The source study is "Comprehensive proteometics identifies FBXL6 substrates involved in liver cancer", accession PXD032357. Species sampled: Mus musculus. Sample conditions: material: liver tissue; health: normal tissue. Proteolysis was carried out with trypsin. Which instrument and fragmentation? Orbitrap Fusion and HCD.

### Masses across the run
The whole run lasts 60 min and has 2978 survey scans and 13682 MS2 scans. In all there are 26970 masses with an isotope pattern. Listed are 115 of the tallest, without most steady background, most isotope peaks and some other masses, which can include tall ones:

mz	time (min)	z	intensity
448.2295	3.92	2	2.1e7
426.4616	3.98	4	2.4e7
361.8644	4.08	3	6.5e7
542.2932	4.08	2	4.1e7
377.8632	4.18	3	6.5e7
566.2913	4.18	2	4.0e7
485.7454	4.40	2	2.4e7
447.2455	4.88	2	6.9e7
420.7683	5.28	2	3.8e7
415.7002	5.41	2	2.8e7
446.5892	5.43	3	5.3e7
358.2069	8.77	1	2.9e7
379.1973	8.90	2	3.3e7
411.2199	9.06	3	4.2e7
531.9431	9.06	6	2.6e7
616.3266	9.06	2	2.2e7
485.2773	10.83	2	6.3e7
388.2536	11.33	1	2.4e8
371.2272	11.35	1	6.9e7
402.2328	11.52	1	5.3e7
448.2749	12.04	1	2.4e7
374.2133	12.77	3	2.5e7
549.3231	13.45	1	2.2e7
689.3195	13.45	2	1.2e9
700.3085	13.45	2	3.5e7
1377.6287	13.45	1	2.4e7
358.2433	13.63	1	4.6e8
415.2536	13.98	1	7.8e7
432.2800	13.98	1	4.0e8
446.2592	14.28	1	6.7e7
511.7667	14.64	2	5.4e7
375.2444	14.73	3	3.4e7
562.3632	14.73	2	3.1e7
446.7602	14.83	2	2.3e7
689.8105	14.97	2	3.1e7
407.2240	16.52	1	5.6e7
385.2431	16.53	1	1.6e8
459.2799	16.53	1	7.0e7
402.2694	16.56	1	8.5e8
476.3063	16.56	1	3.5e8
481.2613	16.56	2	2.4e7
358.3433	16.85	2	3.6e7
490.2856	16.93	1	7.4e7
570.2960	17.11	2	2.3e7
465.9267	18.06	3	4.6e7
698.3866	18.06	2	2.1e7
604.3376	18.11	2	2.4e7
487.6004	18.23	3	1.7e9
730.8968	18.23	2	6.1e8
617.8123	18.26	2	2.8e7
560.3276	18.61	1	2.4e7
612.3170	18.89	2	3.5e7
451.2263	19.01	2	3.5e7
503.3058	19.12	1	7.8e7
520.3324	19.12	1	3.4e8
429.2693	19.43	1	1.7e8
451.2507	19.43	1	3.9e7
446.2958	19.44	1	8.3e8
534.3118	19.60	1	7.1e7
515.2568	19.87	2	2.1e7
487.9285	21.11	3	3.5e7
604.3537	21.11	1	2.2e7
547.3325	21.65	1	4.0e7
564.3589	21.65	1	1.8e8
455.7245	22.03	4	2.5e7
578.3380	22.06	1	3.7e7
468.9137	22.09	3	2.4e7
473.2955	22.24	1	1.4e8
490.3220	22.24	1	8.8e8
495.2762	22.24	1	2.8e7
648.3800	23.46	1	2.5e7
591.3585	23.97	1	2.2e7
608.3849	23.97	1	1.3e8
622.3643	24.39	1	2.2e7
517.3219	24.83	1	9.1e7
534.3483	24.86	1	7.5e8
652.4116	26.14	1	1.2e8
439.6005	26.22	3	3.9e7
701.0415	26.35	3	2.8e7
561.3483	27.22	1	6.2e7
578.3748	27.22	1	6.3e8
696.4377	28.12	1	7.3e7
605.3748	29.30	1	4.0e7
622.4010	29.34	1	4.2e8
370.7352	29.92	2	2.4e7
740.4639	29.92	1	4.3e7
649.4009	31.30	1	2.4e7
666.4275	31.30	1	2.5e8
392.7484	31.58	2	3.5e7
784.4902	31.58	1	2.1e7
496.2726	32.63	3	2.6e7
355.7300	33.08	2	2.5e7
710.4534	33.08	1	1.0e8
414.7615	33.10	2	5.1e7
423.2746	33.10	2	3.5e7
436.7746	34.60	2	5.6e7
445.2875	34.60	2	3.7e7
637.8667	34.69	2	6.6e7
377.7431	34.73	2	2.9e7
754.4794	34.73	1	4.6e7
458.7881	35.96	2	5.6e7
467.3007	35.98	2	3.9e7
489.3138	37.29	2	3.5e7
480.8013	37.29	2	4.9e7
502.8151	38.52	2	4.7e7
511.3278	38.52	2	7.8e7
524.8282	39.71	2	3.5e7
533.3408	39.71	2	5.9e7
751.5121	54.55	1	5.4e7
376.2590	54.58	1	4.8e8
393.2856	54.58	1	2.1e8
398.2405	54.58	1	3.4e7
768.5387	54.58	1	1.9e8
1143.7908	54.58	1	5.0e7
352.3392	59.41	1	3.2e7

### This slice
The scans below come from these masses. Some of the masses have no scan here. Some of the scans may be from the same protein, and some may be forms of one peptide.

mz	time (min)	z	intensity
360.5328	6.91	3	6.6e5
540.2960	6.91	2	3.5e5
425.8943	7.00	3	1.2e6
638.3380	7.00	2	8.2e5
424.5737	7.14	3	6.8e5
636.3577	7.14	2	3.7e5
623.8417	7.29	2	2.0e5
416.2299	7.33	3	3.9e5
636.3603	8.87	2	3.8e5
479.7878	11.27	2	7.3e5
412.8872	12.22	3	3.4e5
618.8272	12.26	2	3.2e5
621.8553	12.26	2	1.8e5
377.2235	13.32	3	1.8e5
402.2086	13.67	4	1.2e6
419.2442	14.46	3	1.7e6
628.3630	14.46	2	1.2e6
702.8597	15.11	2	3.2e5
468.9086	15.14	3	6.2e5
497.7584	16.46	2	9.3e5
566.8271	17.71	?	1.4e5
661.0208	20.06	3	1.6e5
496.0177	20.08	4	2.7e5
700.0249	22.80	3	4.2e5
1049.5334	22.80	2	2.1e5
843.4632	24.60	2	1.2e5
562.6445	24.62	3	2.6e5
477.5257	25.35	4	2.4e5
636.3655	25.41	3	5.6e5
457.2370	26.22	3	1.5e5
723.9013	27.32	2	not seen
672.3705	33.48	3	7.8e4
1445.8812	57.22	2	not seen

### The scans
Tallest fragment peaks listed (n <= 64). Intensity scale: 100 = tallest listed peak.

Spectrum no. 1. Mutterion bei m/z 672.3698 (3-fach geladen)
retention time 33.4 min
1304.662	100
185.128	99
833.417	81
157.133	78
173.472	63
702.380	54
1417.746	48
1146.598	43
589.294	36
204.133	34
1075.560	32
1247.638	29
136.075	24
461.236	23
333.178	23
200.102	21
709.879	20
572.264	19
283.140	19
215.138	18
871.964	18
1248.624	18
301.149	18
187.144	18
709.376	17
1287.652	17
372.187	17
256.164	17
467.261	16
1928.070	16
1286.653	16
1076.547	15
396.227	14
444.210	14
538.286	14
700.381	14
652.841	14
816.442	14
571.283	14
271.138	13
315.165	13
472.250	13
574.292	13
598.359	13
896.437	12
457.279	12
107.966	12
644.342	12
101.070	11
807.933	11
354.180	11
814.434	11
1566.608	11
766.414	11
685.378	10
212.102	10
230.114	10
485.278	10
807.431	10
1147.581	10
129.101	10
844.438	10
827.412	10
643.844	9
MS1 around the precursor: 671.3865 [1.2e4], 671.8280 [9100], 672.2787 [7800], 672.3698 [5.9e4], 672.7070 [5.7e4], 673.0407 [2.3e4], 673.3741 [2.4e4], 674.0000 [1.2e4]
Explained peaks: y2 +GK (204.13), y3 +E (333.18), y4 +Q (461.24), y5 +Q (589.29), y6 +L (702.38), y7 +M (833.42), y8 +K(gg) (1075.56), y8(2+) (538.29), y9 +A (1146.60), y10 +T (1247.64), y11 +G (1304.66), y11(2+) (652.84), y12 +L (1417.75), y12(2+) (709.38), y14(2+) +TL (816.44), b2 +IA (185.13), b3 +A (256.16), b5 +QT (485.28), b6 +L (598.36), y1-18 (129.10), y3-18 (315.17), y4-17 (444.21), y5-18 (571.28), y5-17 (572.26), y11-18 (1286.65), y11-17 (1287.65), y12-18(2+) (700.38), y14-18(2+) (807.43), y14-17(2+) (807.93), y15-17(2+) (871.96), b5-18 (467.26), a2 (157.13), a5 (457.28), TL-28 internal (187.14), AQ internal (200.10), QT-18 internal (212.10), TL internal (215.14), QT internal (230.11), AAQ internal (271.14), AQT-18 internal (283.14), AQT internal (301.15), AAQT internal (372.19), GTAK(gg) internal (472.25), imm Q (101.07), y12(2+)+i (709.88)
Match: IAAQTLLGTAK(gg)MLQQEGK
Confidence: 0.99
Source protein: Pyrroline-5-carboxylate reductase 3 (Pycr3, Q9DCC4)

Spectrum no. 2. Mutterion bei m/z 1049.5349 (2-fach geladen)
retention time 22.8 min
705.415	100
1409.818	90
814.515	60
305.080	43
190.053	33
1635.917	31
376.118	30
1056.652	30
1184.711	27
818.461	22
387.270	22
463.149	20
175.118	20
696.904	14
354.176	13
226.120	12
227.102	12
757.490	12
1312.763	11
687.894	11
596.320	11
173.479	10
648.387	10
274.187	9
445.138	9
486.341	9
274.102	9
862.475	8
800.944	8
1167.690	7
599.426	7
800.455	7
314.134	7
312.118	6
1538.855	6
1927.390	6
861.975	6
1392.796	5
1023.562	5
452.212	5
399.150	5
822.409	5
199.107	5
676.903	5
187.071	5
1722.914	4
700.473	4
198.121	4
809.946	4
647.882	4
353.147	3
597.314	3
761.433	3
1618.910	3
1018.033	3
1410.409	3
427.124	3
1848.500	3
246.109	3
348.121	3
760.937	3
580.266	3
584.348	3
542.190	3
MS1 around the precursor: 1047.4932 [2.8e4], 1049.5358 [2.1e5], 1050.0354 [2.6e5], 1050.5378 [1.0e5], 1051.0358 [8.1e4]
Explained peaks: y1 +R (175.12), y2 +V (274.19), y3 +L (387.27), y4 +V (486.34), y5 +L (599.43), y6 +T (700.47), y7 +G (757.49), y8 +G (814.52), y9 +K(gg) (1056.65), y10 +Q (1184.71), y11 +Q (1312.76), y12 +P (1409.82), y12(2+) (705.42), y13 +E (1538.86), y14 +P (1635.92), y14(2+) (818.46), y15(2+) +S (861.98), b1 +(ac)-M(ox) (190.05), b2 +D (305.08), b3 +A (376.12), b4 +S (463.15), y10-17 (1167.69), y10-17(2+) (584.35), y11-18(2+) (647.88), y12-17 (1392.80), y12-17(2+) (696.90), y13-18(2+) (760.94), y14-17(2+) (809.95), b3-64 (312.12), b4-64 (399.15), b4-18 (445.14), b5-18 (542.19), a3 (348.12), DA internal (187.07), PE-28 internal (199.11), PQ internal (226.12), PE internal (227.10), DAS internal (274.10), SPE internal (314.13), PQQ internal (354.18), PEPQ internal (452.21), PEPQQK(gg) internal (822.41), y13-18(2+)+i (761.43), y15(2+)+i (862.48)
Match: (ac)-M(ox)DASPEPQQK(gg)GGTLVLVR
Confidence: 0.99
Source protein: Sulfate anion transporter 1 (Slc26a1, P58735)

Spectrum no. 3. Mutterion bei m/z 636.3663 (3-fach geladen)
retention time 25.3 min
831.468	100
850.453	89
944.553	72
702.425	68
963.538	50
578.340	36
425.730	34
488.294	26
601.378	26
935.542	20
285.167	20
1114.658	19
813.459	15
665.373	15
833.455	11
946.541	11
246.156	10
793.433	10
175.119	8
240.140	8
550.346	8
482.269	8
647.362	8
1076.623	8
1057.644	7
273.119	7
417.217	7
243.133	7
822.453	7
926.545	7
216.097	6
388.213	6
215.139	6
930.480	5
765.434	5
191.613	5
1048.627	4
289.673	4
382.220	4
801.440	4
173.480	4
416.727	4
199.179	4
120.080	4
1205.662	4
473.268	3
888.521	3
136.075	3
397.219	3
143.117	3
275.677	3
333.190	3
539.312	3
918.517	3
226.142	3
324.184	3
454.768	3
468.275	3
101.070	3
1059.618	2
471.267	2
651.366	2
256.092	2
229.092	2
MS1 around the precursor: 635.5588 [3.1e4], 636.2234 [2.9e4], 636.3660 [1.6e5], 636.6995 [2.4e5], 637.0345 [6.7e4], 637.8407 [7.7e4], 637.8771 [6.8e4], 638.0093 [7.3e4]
Explained peaks: y1 +R (175.12), y2 +A (246.16), y3 +K(gg) (488.29), y4 +L (601.38), y5 +T (702.43), y6 +E (831.47), y7 +L (944.55), y8 +L (1057.64), y9 +G (1114.66), b2 +RQ (285.17), b3 +P (382.22), b3(2+) (191.61), b4(2+) +P (240.14), b5 +V (578.34), b5(2+) (289.67), b6 +S (665.37), b6(2+) (333.19), b7 +Q (793.43), b7(2+) (397.22), b8 +G (850.45), b8(2+) (425.73), b9 +L (963.54), b9(2+) (482.27), b10 +L (1076.62), b11 +E (1205.66), y3-17 (471.27), y6-18 (813.46), y7-18 (926.55), b6-18 (647.36), b6-18(2+) (324.18), b7-18(2+) (388.21), b8-18(2+) (416.73), b8-17(2+) (417.22), b9-18(2+) (473.27), a5 (550.35), a7 (765.43), a8 (822.45), a9 (935.54), a10 (1048.63), TL internal (215.14), SQ internal (216.10), LE internal (243.13), SQG internal (273.12), imm Q (101.07)
Match: RQPPVSQGLLETLK(gg)AR
Confidence: 0.99
Source protein: Sulfate anion transporter 1 (Slc26a1, P58735)

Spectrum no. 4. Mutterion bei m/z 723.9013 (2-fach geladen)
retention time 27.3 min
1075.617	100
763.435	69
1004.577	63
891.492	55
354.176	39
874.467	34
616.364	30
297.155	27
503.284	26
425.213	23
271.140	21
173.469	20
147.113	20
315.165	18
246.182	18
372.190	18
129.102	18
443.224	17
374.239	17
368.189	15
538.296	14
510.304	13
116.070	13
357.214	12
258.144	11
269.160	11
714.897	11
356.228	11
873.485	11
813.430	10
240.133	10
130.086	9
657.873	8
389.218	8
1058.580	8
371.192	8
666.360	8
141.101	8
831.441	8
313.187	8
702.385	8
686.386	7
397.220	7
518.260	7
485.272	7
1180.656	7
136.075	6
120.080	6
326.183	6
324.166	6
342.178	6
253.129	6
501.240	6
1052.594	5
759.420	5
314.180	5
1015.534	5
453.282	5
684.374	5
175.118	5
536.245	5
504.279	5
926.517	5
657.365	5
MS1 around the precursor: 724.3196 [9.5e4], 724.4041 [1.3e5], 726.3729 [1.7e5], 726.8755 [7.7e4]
Explained peaks: y1 +K (147.11), y2 +V (246.18), y3 +Q (374.24), y4 +E (503.28), y5 +L (616.36), y6 +F (763.44), y7 +Q (891.49), y8 +L (1004.58), y9 +A (1075.62), b2 +EK(gg) (372.19), b3 +A (443.22), b5 +LQ (684.37), b6 +F (831.44), y1-18 (129.10), y1-17 (130.09), y3-18 (356.23), y3-17 (357.21), y4-18 (485.27), y7-18 (873.49), y7-17 (874.47), y9-17 (1058.58), b2-18 (354.18), b3-18 (425.21), b4-18 (538.30), b5-18 (666.36), b6-18 (813.43), b7-18 (926.52), precursor-18(2+) (714.90), ALQ internal (313.19), K(gg)A internal (314.18), LEQ internal (371.19), LQF internal (389.22), QFLE internal (518.26), imm F (120.08)
Match: EK(gg)ALQFLEQVK
Confidence: 0.99
Source protein: T-complex protein 1 subunit zeta (Cct6a, P80317)

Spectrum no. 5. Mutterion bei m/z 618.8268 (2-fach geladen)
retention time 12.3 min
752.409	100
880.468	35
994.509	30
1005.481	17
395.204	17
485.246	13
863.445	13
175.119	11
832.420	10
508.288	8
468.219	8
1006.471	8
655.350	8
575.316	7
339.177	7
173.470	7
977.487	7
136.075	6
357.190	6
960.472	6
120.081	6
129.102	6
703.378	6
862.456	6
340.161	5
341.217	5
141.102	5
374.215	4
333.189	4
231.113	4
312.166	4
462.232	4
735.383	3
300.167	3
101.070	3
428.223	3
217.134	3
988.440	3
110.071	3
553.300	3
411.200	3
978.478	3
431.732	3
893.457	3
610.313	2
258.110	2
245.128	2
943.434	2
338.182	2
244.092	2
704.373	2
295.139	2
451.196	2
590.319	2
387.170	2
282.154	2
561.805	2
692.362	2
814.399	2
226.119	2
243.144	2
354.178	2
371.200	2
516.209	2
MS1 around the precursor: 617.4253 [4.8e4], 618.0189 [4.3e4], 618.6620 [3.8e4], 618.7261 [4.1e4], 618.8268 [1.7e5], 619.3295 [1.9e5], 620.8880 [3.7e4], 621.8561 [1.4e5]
Explained peaks: y1 +R (175.12), y2 +Y (338.18), y3 +G (395.20), y4 +L (508.29), y5 +F (655.35), y6 +P (752.41), y7 +Q (880.47), y8 +N (994.51), b2 +K(gg)N (357.19), b3 +Q (485.25), y6-17 (735.38), y7-17 (863.45), y8-17 (977.49), b2-18 (339.18), b2-17 (340.16), b3-17 (468.22), precursor-17(2+) (610.31), PF-28 internal (217.13), QP internal (226.12), PF internal (245.13), imm Q (101.07), imm F (120.08), imm Y (136.08)
Match: K(gg)NQPFLGYR
Confidence: 0.99
Source protein: Long-chain fatty acid transport protein 5 (Slc27a5, Q4LDG0)

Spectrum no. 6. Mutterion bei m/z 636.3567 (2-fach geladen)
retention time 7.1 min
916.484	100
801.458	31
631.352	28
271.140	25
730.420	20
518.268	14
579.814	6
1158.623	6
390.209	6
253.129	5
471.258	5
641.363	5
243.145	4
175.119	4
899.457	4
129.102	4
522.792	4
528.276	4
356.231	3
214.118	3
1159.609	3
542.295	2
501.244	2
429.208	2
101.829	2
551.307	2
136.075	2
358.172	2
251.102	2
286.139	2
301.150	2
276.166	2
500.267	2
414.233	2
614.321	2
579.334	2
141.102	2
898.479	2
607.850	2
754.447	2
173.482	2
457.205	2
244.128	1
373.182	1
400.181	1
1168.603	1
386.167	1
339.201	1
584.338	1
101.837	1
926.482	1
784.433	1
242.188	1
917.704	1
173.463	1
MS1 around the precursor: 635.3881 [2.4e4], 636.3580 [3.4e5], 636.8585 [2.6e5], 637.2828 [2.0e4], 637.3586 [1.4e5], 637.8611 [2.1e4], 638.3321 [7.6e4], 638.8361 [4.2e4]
Explained peaks: y1 +R (175.12), y2 +T (276.17), y3 +N (390.21), y4 +Q (518.27), y5 +I (631.35), y6 +V (730.42), y7 +A (801.46), y8 +D (916.48), y9 +K(gg) (1158.62), y9(2+) (579.81), b2 +LK(gg) (356.23), b3 +D (471.26), b4 +A (542.30), b5 +V (641.36), b6 +I (754.45), y3-17 (373.18), y4-17 (501.24), y5-17 (614.32), y7-17 (784.43), y8-18 (898.48), y8-17 (899.46), b2-17 (339.20), DAV internal (286.14), K(gg)D internal (358.17), K(gg)DA internal (429.21), K(gg)DAV internal (528.28)
Match: LK(gg)DAVIQNTR
Confidence: 0.99
Source protein: Long-chain fatty acid transport protein 5 (Slc27a5, Q4LDG0)

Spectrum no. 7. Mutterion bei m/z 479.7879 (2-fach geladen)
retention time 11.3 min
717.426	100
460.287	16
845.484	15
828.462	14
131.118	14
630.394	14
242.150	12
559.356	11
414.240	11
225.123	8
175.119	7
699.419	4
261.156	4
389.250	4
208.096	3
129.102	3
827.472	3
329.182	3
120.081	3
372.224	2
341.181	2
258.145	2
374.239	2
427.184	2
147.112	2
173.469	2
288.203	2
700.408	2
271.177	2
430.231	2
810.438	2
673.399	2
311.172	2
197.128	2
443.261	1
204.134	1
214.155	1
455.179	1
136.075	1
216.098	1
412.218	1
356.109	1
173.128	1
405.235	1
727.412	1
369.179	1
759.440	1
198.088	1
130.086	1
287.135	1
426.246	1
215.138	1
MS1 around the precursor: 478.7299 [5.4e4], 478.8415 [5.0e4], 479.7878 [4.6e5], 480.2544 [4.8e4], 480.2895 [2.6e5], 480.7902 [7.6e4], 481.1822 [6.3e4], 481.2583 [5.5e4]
Explained peaks: y1 +R (175.12), y2 +L (288.20), y3 +T (389.25), y4 +A (460.29), y5 +V (559.36), y6 +A (630.39), y7 +S (717.43), y8 +Q (845.48), b2 +IQ (242.15), b3 +S (329.18), y2-17 (271.18), y3-17 (372.22), y4-17 (443.26), y7-18 (699.42), y8-18 (827.47), y8-17 (828.46), y8-18(2+) (414.24), b2-17 (225.12), b3-18 (311.17), a2 (214.16), TL-18 internal (197.13), QS-18 internal (198.09), TL internal (215.14), QS internal (216.10), SAV internal (258.15), QSA internal (287.14)
Match: IQSAVATLR
Confidence: 0.99
Source protein: Serine hydroxymethyltransferase, cytosolic (Shmt1, P50431)

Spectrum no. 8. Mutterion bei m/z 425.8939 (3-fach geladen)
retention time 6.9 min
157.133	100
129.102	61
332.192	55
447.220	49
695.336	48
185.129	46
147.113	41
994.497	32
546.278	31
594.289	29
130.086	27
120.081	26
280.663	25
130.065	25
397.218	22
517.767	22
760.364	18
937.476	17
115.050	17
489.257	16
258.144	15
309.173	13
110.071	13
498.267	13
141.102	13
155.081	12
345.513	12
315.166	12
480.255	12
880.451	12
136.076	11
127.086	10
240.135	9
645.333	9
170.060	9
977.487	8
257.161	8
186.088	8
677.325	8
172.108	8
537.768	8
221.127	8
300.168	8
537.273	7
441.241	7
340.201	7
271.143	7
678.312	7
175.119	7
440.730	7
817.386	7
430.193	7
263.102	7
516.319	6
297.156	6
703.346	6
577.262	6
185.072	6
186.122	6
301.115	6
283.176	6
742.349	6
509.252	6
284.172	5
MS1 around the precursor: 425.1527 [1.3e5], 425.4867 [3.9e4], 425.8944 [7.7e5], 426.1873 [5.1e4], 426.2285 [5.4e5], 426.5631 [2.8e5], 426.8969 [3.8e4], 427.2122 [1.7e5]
Explained peaks: y1 +K (147.11), y3 +GQ (332.19), y4 +D (447.22), y5 +F (594.29), y6 +T (695.34), y7 +K(gg) (937.48), y8 +G (994.50), y9(2+) +P (546.28), b2 +LA (185.13), y1-18 (129.10), y1-17 (130.09), y2-18 (257.16), y2-17 (258.14), y3-17 (315.17), y4-17 (430.19), y5-17 (577.26), y6-18 (677.33), y6-17 (678.31), y9-18(2+) (537.27), y9-17(2+) (537.77), a2 (157.13), PG-28 internal (127.09), PG internal (155.08), GQ internal (186.09), FD internal (263.10), GK(gg) internal (300.17), DGQ internal (301.12), PGK(gg) internal (397.22), PGK(gg)T internal (498.27), PGK(gg)TF internal (645.33), PGK(gg)TFD internal (760.36), imm F (120.08)
Match: LAPGK(gg)TFDGQK
Confidence: 0.99
Source protein: Long-chain fatty acid transport protein 5 (Slc27a5, Q4LDG0)

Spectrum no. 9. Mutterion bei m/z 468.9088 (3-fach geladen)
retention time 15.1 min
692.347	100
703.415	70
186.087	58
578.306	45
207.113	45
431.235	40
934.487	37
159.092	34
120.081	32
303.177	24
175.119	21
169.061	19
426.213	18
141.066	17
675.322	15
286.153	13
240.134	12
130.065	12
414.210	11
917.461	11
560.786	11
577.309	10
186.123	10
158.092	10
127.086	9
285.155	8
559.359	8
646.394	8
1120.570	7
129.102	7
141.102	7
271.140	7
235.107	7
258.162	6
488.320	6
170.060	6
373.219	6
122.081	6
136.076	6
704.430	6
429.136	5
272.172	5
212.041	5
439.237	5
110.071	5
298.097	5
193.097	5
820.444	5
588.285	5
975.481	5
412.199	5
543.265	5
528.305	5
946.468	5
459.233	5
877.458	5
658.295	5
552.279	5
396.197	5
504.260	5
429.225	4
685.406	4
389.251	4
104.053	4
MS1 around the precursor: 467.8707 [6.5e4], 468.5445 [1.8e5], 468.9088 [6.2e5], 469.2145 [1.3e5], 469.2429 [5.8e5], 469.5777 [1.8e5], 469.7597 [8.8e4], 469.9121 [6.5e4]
Explained peaks: y1 +R (175.12), y2 +Q (303.18), y3 +Q (431.24), y4 +F (578.31), y5 +N (692.35), y6 +K(gg) (934.49), y7 +W (1120.57), y7(2+) (560.79), b2 +AN (186.09), b3 +V (285.16), b6(2+) +WK(gg)N (414.21), y2-17 (286.15), y5-17 (675.32), y6-17 (917.46), y6-17(2+) (459.23), b2-17 (169.06), b8-17(2+) (543.27), a2 (158.09), WK(gg) internal (429.23), K(gg)NF internal (504.26), imm F (120.08), imm W (159.09)
Match: ANVWK(gg)NFQQR
Confidence: 0.99
Source protein: Long-chain fatty acid transport protein 5 (Slc27a5, Q4LDG0)
Looks chimeric with: SFGSAVLTR, charge 2, m/z 469.26; its peaks: b2 (235.11), y3 (389.25), y4 (488.32), y5 (559.36), y7 (703.42)

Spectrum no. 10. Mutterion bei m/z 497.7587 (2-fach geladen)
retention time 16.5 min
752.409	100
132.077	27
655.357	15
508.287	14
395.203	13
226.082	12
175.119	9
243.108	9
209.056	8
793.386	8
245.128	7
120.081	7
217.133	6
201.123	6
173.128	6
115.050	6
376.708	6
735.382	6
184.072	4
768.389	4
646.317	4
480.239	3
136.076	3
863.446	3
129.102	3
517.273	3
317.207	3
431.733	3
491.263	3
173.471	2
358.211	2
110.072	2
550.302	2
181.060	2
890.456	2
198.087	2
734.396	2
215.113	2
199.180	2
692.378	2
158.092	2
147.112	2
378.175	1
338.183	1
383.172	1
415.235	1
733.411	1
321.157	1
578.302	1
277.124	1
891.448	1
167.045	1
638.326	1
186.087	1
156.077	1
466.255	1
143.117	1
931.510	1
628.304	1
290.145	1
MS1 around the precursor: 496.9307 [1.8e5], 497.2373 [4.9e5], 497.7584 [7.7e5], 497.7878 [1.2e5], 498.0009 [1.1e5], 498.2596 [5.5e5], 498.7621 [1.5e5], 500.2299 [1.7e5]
Compared with scan 5, the neutral mass is about 242.14 Da lighter. Shared peaks include that scan's y1, y2, y3, y4, y5 and y6. Shifted by that mass: scan 5's b3 to 243.11 (b2 here).
Explained peaks: y1 +R (175.12), y2 +Y (338.18), y3 +G (395.20), y4 +L (508.29), y5 +F (655.36), y6 +P (752.41), y6(2+) (376.71), b2 +NQ (243.11), y1-17 (158.09), y2-17 (321.16), y3-17 (378.18), y4-17 (491.26), y5-17 (638.33), y6-17 (735.38), y7-17 (863.45), b2-17 (226.08), a2 (215.11), PF-28 internal (217.13), PF internal (245.13), PFL internal (358.21), PFLG internal (415.24), imm F (120.08), imm Y (136.08)
Match: NQPFLGYR
Confidence: 0.99
Source protein: Long-chain fatty acid transport protein 5 (Slc27a5, Q4LDG0)

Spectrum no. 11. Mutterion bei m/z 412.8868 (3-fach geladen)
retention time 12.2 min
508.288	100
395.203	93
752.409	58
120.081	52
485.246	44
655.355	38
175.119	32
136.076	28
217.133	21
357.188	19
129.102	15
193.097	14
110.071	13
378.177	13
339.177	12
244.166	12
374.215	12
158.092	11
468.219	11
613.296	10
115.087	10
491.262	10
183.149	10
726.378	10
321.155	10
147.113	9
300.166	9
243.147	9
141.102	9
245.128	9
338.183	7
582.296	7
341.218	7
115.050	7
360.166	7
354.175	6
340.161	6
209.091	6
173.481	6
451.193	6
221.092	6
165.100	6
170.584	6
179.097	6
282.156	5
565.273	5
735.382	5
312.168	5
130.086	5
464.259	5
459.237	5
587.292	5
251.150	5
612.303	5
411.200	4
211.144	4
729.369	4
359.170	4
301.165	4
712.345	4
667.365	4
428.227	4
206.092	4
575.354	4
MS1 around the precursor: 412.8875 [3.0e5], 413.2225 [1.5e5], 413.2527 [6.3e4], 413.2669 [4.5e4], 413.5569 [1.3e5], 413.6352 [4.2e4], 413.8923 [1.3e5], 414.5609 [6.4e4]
Same neutral mass as scan 5, in a different charge state and at about the same time. Shared peaks include scan 5's b2, b3, y1, y2, y3, y4, y5 and y6.
Explained peaks: y1 +R (175.12), y2 +Y (338.18), y3 +G (395.20), y4 +L (508.29), y5 +F (655.36), y6 +P (752.41), b2 +K(gg)N (357.19), b2(2+) (179.10), b3 +Q (485.25), b4 +P (582.30), b5 +F (729.37), y1-17 (158.09), y2-17 (321.16), y3-17 (378.18), y4-17 (491.26), y6-17 (735.38), b2-18 (339.18), b2-17 (340.16), b2-17(2+) (170.58), b3-17 (468.22), b4-17 (565.27), b5-17 (712.35), GY-28 internal (193.10), PF-28 internal (217.13), GY internal (221.09), PF internal (245.13), imm F (120.08), imm Y (136.08)
Match: K(gg)NQPFLGYR
Confidence: 0.99
Source protein: Long-chain fatty acid transport protein 5 (Slc27a5, Q4LDG0)

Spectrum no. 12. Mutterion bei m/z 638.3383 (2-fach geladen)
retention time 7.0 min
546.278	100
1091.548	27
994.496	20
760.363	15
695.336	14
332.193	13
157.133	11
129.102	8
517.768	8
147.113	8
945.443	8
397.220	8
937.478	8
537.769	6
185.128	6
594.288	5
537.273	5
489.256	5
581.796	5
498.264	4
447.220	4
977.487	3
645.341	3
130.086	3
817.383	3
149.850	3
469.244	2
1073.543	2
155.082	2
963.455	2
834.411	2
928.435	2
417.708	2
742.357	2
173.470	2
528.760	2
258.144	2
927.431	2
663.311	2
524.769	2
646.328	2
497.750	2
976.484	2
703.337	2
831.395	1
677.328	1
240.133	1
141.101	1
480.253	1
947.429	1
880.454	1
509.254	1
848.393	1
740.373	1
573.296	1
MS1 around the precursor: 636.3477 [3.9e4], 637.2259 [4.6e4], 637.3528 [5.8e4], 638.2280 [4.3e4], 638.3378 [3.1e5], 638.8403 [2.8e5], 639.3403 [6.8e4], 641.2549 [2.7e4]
Same neutral mass as scan 8, in a different charge state and at about the same time. Recurring here: that scan's y1, y3, y4, y5, y6, y7, y8 and y9(2+).
Explained peaks: y1 +K (147.11), y3 +GQ (332.19), y4 +D (447.22), y5 +F (594.29), y6 +T (695.34), y7 +K(gg) (937.48), y7(2+) (469.24), y8 +G (994.50), y8(2+) (497.75), y9 +P (1091.55), y9(2+) (546.28), y10(2+) +A (581.80), b2 +LA (185.13), y1-18 (129.10), y1-17 (130.09), y2-17 (258.14), y6-18 (677.33), y8-18 (976.48), y9-18 (1073.54), y9-18(2+) (537.27), y9-17(2+) (537.77), a2 (157.13), PG internal (155.08), PGK(gg) internal (397.22), PGK(gg)T internal (498.26), PGK(gg)TFD internal (760.36)
Match: LAPGK(gg)TFDGQK
Confidence: 0.99
Source protein: Long-chain fatty acid transport protein 5 (Slc27a5, Q4LDG0)

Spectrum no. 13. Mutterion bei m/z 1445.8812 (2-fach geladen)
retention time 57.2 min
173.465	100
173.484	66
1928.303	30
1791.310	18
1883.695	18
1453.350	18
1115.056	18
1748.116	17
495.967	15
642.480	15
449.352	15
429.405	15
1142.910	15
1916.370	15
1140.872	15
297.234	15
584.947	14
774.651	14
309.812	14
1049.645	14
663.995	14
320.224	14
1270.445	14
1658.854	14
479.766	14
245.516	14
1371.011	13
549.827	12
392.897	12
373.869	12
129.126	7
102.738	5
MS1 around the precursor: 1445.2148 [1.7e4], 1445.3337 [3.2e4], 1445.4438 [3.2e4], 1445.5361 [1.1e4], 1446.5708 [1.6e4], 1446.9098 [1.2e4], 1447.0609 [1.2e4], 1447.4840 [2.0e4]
Explained peaks: none
Match: none found

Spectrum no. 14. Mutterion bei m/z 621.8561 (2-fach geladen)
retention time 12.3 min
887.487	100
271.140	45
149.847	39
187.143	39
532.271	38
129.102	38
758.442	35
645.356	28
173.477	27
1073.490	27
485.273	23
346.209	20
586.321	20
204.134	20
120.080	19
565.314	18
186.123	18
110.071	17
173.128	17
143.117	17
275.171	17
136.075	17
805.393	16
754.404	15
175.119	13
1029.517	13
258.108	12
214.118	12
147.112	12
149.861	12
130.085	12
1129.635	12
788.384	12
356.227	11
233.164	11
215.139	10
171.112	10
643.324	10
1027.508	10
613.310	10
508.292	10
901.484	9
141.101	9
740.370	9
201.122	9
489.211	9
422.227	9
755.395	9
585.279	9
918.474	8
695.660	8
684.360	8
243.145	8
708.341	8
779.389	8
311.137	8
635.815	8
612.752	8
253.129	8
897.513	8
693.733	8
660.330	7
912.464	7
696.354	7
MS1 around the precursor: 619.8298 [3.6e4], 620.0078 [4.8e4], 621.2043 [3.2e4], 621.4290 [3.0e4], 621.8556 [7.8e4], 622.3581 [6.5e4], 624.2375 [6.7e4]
Explained peaks: y1 +K (147.11), y2 +G (204.13), y3 +A (275.17), y4 +A (346.21), y6 +GE (532.27), y7 +I (645.36), y8 +L (758.44), y9 +E (887.49), y10 +K(gg) (1129.64), y10(2+) (565.31), b2 +LK(gg) (356.23), b3 +E (485.27), b7 (897.51), y1-18 (129.10), y1-17 (130.09), y2-18 (186.12), GEA internal (258.11)
Match: LK(gg)ELIGEAAGK
Confidence: 0.99
Source protein: Argininosuccinate lyase (Asl, Q91YI0)

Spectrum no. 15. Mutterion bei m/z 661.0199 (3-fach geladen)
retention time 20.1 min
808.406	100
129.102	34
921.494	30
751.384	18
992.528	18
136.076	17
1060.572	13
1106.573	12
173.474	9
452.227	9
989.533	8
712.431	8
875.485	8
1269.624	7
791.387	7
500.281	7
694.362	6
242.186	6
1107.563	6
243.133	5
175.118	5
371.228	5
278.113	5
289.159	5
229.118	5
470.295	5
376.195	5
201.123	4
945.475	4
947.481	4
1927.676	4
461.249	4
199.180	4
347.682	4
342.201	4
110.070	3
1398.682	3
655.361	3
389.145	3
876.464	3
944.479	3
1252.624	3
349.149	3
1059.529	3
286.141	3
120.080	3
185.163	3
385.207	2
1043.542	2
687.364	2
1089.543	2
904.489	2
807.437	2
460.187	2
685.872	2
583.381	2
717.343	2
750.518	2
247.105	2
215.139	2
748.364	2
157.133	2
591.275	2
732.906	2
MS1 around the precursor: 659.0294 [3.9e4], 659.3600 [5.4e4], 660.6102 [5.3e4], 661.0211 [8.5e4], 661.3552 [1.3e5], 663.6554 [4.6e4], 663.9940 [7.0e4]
Explained peaks: y1 +R (175.12), y2 +N (289.16), y3 +Y (452.23), y4 +K(gg) (694.36), y4(2+) (347.68), y5 +G (751.38), y5(2+) (376.20), y6 +G (808.41), y7 +L (921.49), y7(2+) (461.25), y8 +A (992.53), y9 +N (1106.57), y10 +Y (1269.62), y11 +E (1398.68), b2 +LK (242.19), b3 +E (371.23), b4 +V (470.30), b5 +L (583.38), b6 +E (712.43), b7 +Y (875.49), b8 +N (989.53), b9 +A (1060.57), y6-17 (791.39), y9-17 (1089.54), y10-17 (1252.62), b9-17 (1043.54), EV-28 internal (201.12), LE-28 internal (215.14), EV internal (229.12), LE internal (243.13), YN internal (278.11), EVL internal (342.20), YNA internal (349.15), imm Y (136.08)
Match: LKEVLEYNALGGK(gg)YNR
Confidence: 0.98
Source protein: Farnesyl pyrophosphate synthase (Fdps, Q920E5)

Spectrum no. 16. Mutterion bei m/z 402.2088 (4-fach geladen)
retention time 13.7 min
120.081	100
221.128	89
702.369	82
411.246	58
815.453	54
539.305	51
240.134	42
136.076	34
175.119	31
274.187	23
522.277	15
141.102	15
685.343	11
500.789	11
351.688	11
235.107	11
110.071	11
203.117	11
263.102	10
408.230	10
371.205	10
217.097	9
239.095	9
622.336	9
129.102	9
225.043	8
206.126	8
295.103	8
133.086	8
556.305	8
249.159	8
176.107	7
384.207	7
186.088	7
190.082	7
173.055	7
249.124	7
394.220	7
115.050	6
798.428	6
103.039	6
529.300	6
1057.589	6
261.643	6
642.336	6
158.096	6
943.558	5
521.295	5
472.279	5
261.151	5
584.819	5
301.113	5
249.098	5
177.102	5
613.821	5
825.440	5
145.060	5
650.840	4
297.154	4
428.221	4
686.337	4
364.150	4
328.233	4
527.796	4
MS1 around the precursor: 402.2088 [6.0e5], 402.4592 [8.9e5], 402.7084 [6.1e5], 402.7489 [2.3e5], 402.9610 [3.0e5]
Explained peaks: y1 +R (175.12), y2 +V (274.19), y3 +H (411.25), y3(2+) (206.13), y4 +Q (539.31), y5 +Y (702.37), y5(2+) (351.69), y6 +L (815.45), y6(2+) (408.23), y7 +K(gg) (1057.59), y7(2+) (529.30), b2 +TF (249.12), b3 +D (364.15), y3-17 (394.22), y4-18 (521.30), y4-17 (522.28), y4-17(2+) (261.64), y5-17 (685.34), y6-17 (798.43), y8-17(2+) (584.82), a2 (221.13), DG-28 internal (145.06), DG internal (173.06), GQ internal (186.09), FD-28 internal (235.11), FD internal (263.10), DGQ internal (301.11), QK(gg) internal (371.21), imm H (110.07), imm F (120.08), imm Y (136.08)
Match: TFDGQK(gg)LYQHVR
Confidence: 0.99
Source protein: Long-chain fatty acid transport protein 5 (Slc27a5, Q4LDG0)

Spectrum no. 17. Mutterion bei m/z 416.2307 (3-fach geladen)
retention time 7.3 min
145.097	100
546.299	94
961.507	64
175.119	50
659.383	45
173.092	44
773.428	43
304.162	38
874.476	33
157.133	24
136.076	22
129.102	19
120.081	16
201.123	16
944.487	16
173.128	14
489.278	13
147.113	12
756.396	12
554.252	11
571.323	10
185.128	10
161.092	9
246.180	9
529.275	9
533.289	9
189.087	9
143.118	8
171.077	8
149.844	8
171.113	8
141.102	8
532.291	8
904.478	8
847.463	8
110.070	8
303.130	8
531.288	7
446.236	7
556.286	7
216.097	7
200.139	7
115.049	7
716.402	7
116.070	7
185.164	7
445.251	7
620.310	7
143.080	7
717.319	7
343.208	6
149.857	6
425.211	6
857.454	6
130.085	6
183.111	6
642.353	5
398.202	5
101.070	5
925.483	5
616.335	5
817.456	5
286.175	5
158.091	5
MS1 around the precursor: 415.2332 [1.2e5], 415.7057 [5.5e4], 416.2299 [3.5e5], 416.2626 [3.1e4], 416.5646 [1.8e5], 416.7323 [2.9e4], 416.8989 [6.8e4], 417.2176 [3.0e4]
Explained peaks: y1 +R (175.12), y2 +E (304.16), y3 +K(gg) (546.30), y4 +I (659.38), y5 +N (773.43), y6 +T (874.48), y7 +S (961.51), b2 +TA (173.09), b3 +I (286.18), y1-17 (158.09), y3-17 (529.28), y4-17 (642.35), y5-17 (756.40), y6-17 (857.45), y7-17 (944.49), a2 (145.10), AI-28 internal (157.13), ST-28 internal (161.09), ST-18 internal (171.08), IS-28 internal (173.13), IS-18 internal (183.11), AI internal (185.13), ST internal (189.09), IS internal (201.12), TN internal (216.10), STN internal (303.13), TNIK(gg) internal (571.32)
Match: TAISTNIK(gg)ER
Confidence: 0.99
Source protein: 5-oxoprolinase (Oplah, Q8K010)

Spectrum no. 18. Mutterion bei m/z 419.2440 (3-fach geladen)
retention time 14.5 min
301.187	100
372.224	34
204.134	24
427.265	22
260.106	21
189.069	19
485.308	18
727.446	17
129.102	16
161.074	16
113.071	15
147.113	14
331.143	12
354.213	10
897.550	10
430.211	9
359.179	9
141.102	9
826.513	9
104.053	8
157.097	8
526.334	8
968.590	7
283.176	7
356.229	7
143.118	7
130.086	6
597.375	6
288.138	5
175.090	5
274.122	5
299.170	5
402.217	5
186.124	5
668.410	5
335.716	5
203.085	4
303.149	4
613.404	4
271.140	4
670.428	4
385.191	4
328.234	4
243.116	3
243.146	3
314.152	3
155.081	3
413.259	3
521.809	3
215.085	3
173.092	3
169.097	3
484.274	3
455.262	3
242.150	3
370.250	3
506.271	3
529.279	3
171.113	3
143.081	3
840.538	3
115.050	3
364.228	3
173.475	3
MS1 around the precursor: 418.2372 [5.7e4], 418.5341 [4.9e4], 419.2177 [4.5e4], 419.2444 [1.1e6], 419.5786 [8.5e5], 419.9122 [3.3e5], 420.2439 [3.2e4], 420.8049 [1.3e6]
Explained peaks: y1 +K (147.11), y2 +G (204.13), y3 +P (301.19), y4 +A (372.22), y5 +L (485.31), y6 +K(gg) (727.45), y6(2+) (364.23), y7 +V (826.51), y8 +A (897.55), y9 +A (968.59), b2 +VG (157.10), b3 +M (288.14), b5 +AA (430.21), b6 +V (529.28), y1-17 (130.09), y2-18 (186.12), y3-18 (283.18), y4-18 (354.21), a2 (129.10), a5 (402.22), AP-28 internal (141.10), AA internal (143.08), AV-28 internal (143.12), PG internal (155.08), GM-28 internal (161.07), AP internal (169.10), AV internal (171.11), MA-28 internal (175.09), GM internal (189.07), MA internal (203.09), AAV internal (242.15), GMA internal (260.11), MAA internal (274.12), K(gg)L-28 internal (328.23), GMAA internal (331.14), K(gg)L internal (356.23), K(gg)LA internal (427.27), AVK(gg)L internal (526.33), imm M (104.05)
Match: VGMAAVK(gg)LAPGK
Confidence: 0.99
Source protein: Long-chain fatty acid transport protein 5 (Slc27a5, Q4LDG0)

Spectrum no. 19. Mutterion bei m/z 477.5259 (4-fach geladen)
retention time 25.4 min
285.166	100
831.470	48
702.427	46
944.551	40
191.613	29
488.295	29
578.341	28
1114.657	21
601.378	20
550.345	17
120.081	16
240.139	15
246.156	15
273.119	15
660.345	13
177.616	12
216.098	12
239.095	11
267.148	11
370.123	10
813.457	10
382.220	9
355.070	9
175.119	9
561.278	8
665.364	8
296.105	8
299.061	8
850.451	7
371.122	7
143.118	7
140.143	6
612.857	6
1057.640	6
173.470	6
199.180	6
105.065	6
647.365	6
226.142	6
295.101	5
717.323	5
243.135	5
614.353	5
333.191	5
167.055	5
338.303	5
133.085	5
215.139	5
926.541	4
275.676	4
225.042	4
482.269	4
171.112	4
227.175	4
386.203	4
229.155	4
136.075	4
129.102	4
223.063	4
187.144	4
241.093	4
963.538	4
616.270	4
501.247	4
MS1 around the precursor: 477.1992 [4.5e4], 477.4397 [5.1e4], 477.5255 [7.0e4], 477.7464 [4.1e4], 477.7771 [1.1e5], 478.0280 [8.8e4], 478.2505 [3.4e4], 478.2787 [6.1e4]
Same neutral mass as scan 3, at another charge and at about the same time. Recurring here: scan 3's y2, y3, y4, y5, y6, y7, y8 and y9.
Explained peaks: y1 +R (175.12), y2 +A (246.16), y3 +K(gg) (488.30), y4 +L (601.38), y5 +T (702.43), y6 +E (831.47), y7 +L (944.55), y8 +L (1057.64), y9 +G (1114.66), b2 +RQ (285.17), b3 +P (382.22), b3(2+) (191.61), b4(2+) +P (240.14), b5 +V (578.34), b6(2+) +S (333.19), b8 +QG (850.45), b9 +L (963.54), b9(2+) (482.27), y6-18 (813.46), y7-18 (926.54), y10-18(2+) (612.86), b6-18 (647.37), a5 (550.35), GL-28 internal (143.12), GL internal (171.11), TL-28 internal (187.14), LL-28 internal (199.18), TL internal (215.14), SQ internal (216.10), LL internal (227.18), LE internal (243.14), SQG internal (273.12), SQGL internal (386.20)
Match: RQPPVSQGLLETLK(gg)AR
Confidence: 0.99
Source protein: Sulfate anion transporter 1 (Slc26a1, P58735)

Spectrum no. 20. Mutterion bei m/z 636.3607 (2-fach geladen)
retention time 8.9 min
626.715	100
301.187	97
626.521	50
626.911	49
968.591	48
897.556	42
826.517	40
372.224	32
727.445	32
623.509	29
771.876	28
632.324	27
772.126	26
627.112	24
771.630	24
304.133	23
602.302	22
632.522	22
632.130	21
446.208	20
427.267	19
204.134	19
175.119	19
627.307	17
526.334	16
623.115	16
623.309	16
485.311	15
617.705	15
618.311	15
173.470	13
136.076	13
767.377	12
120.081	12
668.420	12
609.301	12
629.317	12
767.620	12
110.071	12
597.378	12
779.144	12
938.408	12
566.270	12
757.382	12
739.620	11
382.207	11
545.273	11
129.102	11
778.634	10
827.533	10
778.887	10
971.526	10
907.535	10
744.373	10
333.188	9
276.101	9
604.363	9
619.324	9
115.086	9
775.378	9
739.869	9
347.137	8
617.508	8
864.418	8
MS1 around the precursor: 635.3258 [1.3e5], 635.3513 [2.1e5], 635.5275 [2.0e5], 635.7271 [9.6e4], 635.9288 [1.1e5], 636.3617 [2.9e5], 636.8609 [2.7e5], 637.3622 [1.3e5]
Against scan 18, the neutral mass is about 16.00 Da heavier. Recurring here: scan 18's y2, y3, y4, y5, y6, y7, y8 and y9. Shifted by that mass: that scan's b3 to 304.13, b5 to 446.21, b6 to 545.27.
Explained peaks: y2 +GK (204.13), y3 +P (301.19), y4 +A (372.22), y5 +L (485.31), y6 +K(gg) (727.45), y7 +V (826.52), y8 +A (897.56), y9 +A (968.59), b3 +VGM(ox) (304.13), b5 +AA (446.21), b6 +V (545.27), b9 +K(gg)LA (971.53), b5-64 (382.21), b9-64 (907.54), a2 (129.10), precursor-64(2+) (604.36), GM(ox)A internal (276.10), GM(ox)AA internal (347.14), K(gg)LA internal (427.27), AVK(gg)L internal (526.33)
Match: VGM(ox)AAVK(gg)LAPGK
Confidence: 0.99
Source protein: Long-chain fatty acid transport protein 5 (Slc27a5, Q4LDG0)

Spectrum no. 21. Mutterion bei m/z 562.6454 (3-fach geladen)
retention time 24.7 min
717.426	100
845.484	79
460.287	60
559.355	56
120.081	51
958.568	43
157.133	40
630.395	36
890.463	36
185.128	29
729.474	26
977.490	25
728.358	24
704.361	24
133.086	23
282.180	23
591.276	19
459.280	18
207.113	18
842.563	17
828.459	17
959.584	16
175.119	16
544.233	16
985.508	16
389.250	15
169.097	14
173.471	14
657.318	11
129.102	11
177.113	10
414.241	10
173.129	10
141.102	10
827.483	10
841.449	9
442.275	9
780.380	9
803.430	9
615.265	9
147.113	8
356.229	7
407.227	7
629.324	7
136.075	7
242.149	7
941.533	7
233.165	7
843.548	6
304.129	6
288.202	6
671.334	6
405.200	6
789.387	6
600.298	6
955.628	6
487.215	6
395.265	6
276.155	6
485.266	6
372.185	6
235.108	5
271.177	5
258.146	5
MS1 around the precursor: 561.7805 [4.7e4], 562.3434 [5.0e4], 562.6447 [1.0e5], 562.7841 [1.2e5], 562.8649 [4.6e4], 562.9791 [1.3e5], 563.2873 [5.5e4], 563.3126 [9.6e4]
Against scan 7, the neutral mass is about 727.35 Da heavier. The peaks in common include that scan's y1, y2, y3, y4, y5, y6, y7 and y8.
Explained peaks: y1 +R (175.12), y2 +L (288.20), y3 +T (389.25), y4 +A (460.29), y5 +V (559.36), y6 +A (630.40), y7 +S (717.43), y8 +Q (845.48), y9 +I (958.57), b2 +LA (185.13), b3 +G (242.15), b6 +DEK(gg) (728.36), b7 +I (841.45), y2-17 (271.18), y4-18 (442.28), y8-17 (828.46), y8-18(2+) (414.24), y9-17 (941.53), a2 (157.13), SAV internal (258.15), K(gg)I internal (356.23), EK(gg) internal (372.19), DEK(gg) internal (487.22), GDEK(gg) internal (544.23), DEK(gg)I internal (600.30)
Match: LAGDEK(gg)IQSAVATLR
Confidence: 0.99
Source protein: Serine hydroxymethyltransferase, cytosolic (Shmt1, P50431)

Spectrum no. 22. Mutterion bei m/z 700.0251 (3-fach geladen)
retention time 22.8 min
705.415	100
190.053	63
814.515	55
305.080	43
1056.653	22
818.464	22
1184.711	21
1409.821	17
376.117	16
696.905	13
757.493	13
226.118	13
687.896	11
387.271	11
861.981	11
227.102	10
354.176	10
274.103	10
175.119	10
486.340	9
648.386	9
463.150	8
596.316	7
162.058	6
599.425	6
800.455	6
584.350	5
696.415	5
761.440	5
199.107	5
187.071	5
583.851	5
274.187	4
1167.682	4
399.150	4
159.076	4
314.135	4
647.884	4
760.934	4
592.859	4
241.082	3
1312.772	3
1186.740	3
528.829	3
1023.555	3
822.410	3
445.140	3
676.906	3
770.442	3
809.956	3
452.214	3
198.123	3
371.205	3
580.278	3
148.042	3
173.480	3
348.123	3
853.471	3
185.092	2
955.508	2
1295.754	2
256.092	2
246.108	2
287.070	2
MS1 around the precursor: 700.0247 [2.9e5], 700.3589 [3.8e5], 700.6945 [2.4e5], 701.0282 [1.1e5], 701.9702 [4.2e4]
The same neutral mass as scan 2, at another charge and at about the same time. Recurring here: that scan's y8, y9, y10, y11, y12, y12(2+), y14(2+) and y15(2+).
Explained peaks: y1 +R (175.12), y2 +V (274.19), y3 +L (387.27), y4 +V (486.34), y5 +L (599.43), y7 +GT (757.49), y8 +G (814.52), y9 +K(gg) (1056.65), y9(2+) (528.83), y10 +Q (1184.71), y10(2+) (592.86), y11 +Q (1312.77), y12 +P (1409.82), y12(2+) (705.42), y14(2+) +PE (818.46), y15(2+) +S (861.98), b1 +(ac)-M(ox) (190.05), b2 +D (305.08), b3 +A (376.12), b4 +S (463.15), y10-17 (1167.68), y10-18(2+) (583.85), y10-17(2+) (584.35), y11-17 (1295.75), y11-18(2+) (647.88), y12-18(2+) (696.42), y12-17(2+) (696.91), y13-18(2+) (760.93), y14-17(2+) (809.96), y15-17(2+) (853.47), b2-64 (241.08), b2-18 (287.07), b4-64 (399.15), b4-18 (445.14), a1 (162.06), a3 (348.12), AS internal (159.08), SP internal (185.09), DA internal (187.07), PQ-28 internal (198.12), PE-28 internal (199.11), PQ internal (226.12), PE internal (227.10), DAS-18 internal (256.09), DAS internal (274.10), SPE internal (314.14), PQQ internal (354.18), QK(gg) internal (371.21), PEPQ internal (452.21), PQQK(gg) internal (596.32), PEPQQK(gg) internal (822.41), y13-18(2+)+i (761.44)
Match: (ac)-M(ox)DASPEPQQK(gg)GGTLVLVR
Confidence: 0.99
Source protein: Sulfate anion transporter 1 (Slc26a1, P58735)

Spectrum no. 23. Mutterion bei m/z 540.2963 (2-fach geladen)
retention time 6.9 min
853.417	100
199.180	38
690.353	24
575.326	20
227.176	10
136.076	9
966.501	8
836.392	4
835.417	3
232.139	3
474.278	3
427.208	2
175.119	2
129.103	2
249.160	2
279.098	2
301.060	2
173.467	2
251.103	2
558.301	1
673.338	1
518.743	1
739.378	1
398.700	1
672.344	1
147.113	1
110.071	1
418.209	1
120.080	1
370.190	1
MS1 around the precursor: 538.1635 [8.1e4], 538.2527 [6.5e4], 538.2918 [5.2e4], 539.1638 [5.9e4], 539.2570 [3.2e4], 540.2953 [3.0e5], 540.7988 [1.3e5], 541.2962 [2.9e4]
Explained peaks: y1 +R (175.12), y2 +G (232.14), y3 +K(gg) (474.28), y4 +T (575.33), y5 +D (690.35), y6 +Y (853.42), y6(2+) (427.21), y7 +I (966.50), b2 +LI (227.18), y4-17 (558.30), y5-18 (672.34), y6-17 (836.39), y6-18(2+) (418.21), a2 (199.18), YD-28 internal (251.10), YD internal (279.10), imm Y (136.08)
Match: LIYDTK(gg)GR
Confidence: 0.99
Source protein: Small ribosomal subunit protein eS4 (Rps4x, P62702)

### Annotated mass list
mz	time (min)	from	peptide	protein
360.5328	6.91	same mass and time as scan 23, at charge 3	LIYDTK(gg)GR	Rps4x
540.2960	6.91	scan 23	LIYDTK(gg)GR	Rps4x
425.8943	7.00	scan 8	LAPGK(gg)TFDGQK	Slc27a5
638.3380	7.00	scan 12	LAPGK(gg)TFDGQK	Slc27a5
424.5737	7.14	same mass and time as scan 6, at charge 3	LK(gg)DAVIQNTR	Slc27a5
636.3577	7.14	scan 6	LK(gg)DAVIQNTR	Slc27a5
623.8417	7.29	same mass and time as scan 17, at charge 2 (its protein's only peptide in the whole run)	TAISTNIK(gg)ER	Oplah (rests on one peptide)
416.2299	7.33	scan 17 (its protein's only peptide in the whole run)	TAISTNIK(gg)ER	Oplah (rests on one peptide)
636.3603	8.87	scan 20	VGM(ox)AAVK(gg)LAPGK	Slc27a5
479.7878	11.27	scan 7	IQSAVATLR	Shmt1
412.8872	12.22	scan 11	K(gg)NQPFLGYR	Slc27a5
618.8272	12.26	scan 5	K(gg)NQPFLGYR	Slc27a5
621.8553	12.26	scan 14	LK(gg)ELIGEAAGK	Asl
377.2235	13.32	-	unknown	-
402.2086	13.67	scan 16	TFDGQK(gg)LYQHVR	Slc27a5
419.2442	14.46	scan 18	VGMAAVK(gg)LAPGK	Slc27a5
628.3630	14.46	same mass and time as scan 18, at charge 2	VGMAAVK(gg)LAPGK	Slc27a5
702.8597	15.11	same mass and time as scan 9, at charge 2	ANVWK(gg)NFQQR	Slc27a5
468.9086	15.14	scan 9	ANVWK(gg)NFQQR	Slc27a5
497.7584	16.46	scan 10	NQPFLGYR	Slc27a5
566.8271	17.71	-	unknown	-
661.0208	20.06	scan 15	LKEVLEYNALGGK(gg)YNR	Fdps
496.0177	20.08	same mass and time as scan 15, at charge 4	LKEVLEYNALGGK(gg)YNR	Fdps
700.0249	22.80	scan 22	(ac)-M(ox)DASPEPQQK(gg)GGTLVLVR	Slc26a1
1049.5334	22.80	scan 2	(ac)-M(ox)DASPEPQQK(gg)GGTLVLVR	Slc26a1
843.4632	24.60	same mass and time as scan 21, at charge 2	LAGDEK(gg)IQSAVATLR	Shmt1
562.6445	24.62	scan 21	LAGDEK(gg)IQSAVATLR	Shmt1
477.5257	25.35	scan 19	RQPPVSQGLLETLK(gg)AR	Slc26a1
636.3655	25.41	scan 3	RQPPVSQGLLETLK(gg)AR	Slc26a1
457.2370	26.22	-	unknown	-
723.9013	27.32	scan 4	EK(gg)ALQFLEQVK	Cct6a
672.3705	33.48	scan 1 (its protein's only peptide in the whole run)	IAAQTLLGTAK(gg)MLQQEGK	Pycr3 (rests on one peptide)
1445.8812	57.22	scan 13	unknown	-

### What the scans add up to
- Scans 2, 3, 19 and 22: 2 peptides of Sulfate anion transporter 1 (Slc26a1, P58735). These scans cover residues 1-34 of its 704 residues.
- Scans 5, 6, 8, 9, 10, 11, 12, 16, 18 and 20: 7 peptides of Long-chain fatty acid transport protein 5 (Slc27a5, Q4LDG0). These scans cover residues 162-171, 412-421, 500-508 and 593-616 of its 689 residues.
- Scans 7 and 21: 2 peptides of Serine hydroxymethyltransferase, cytosolic (Shmt1, P50431). These scans cover residues 446-460 of its 478 residues.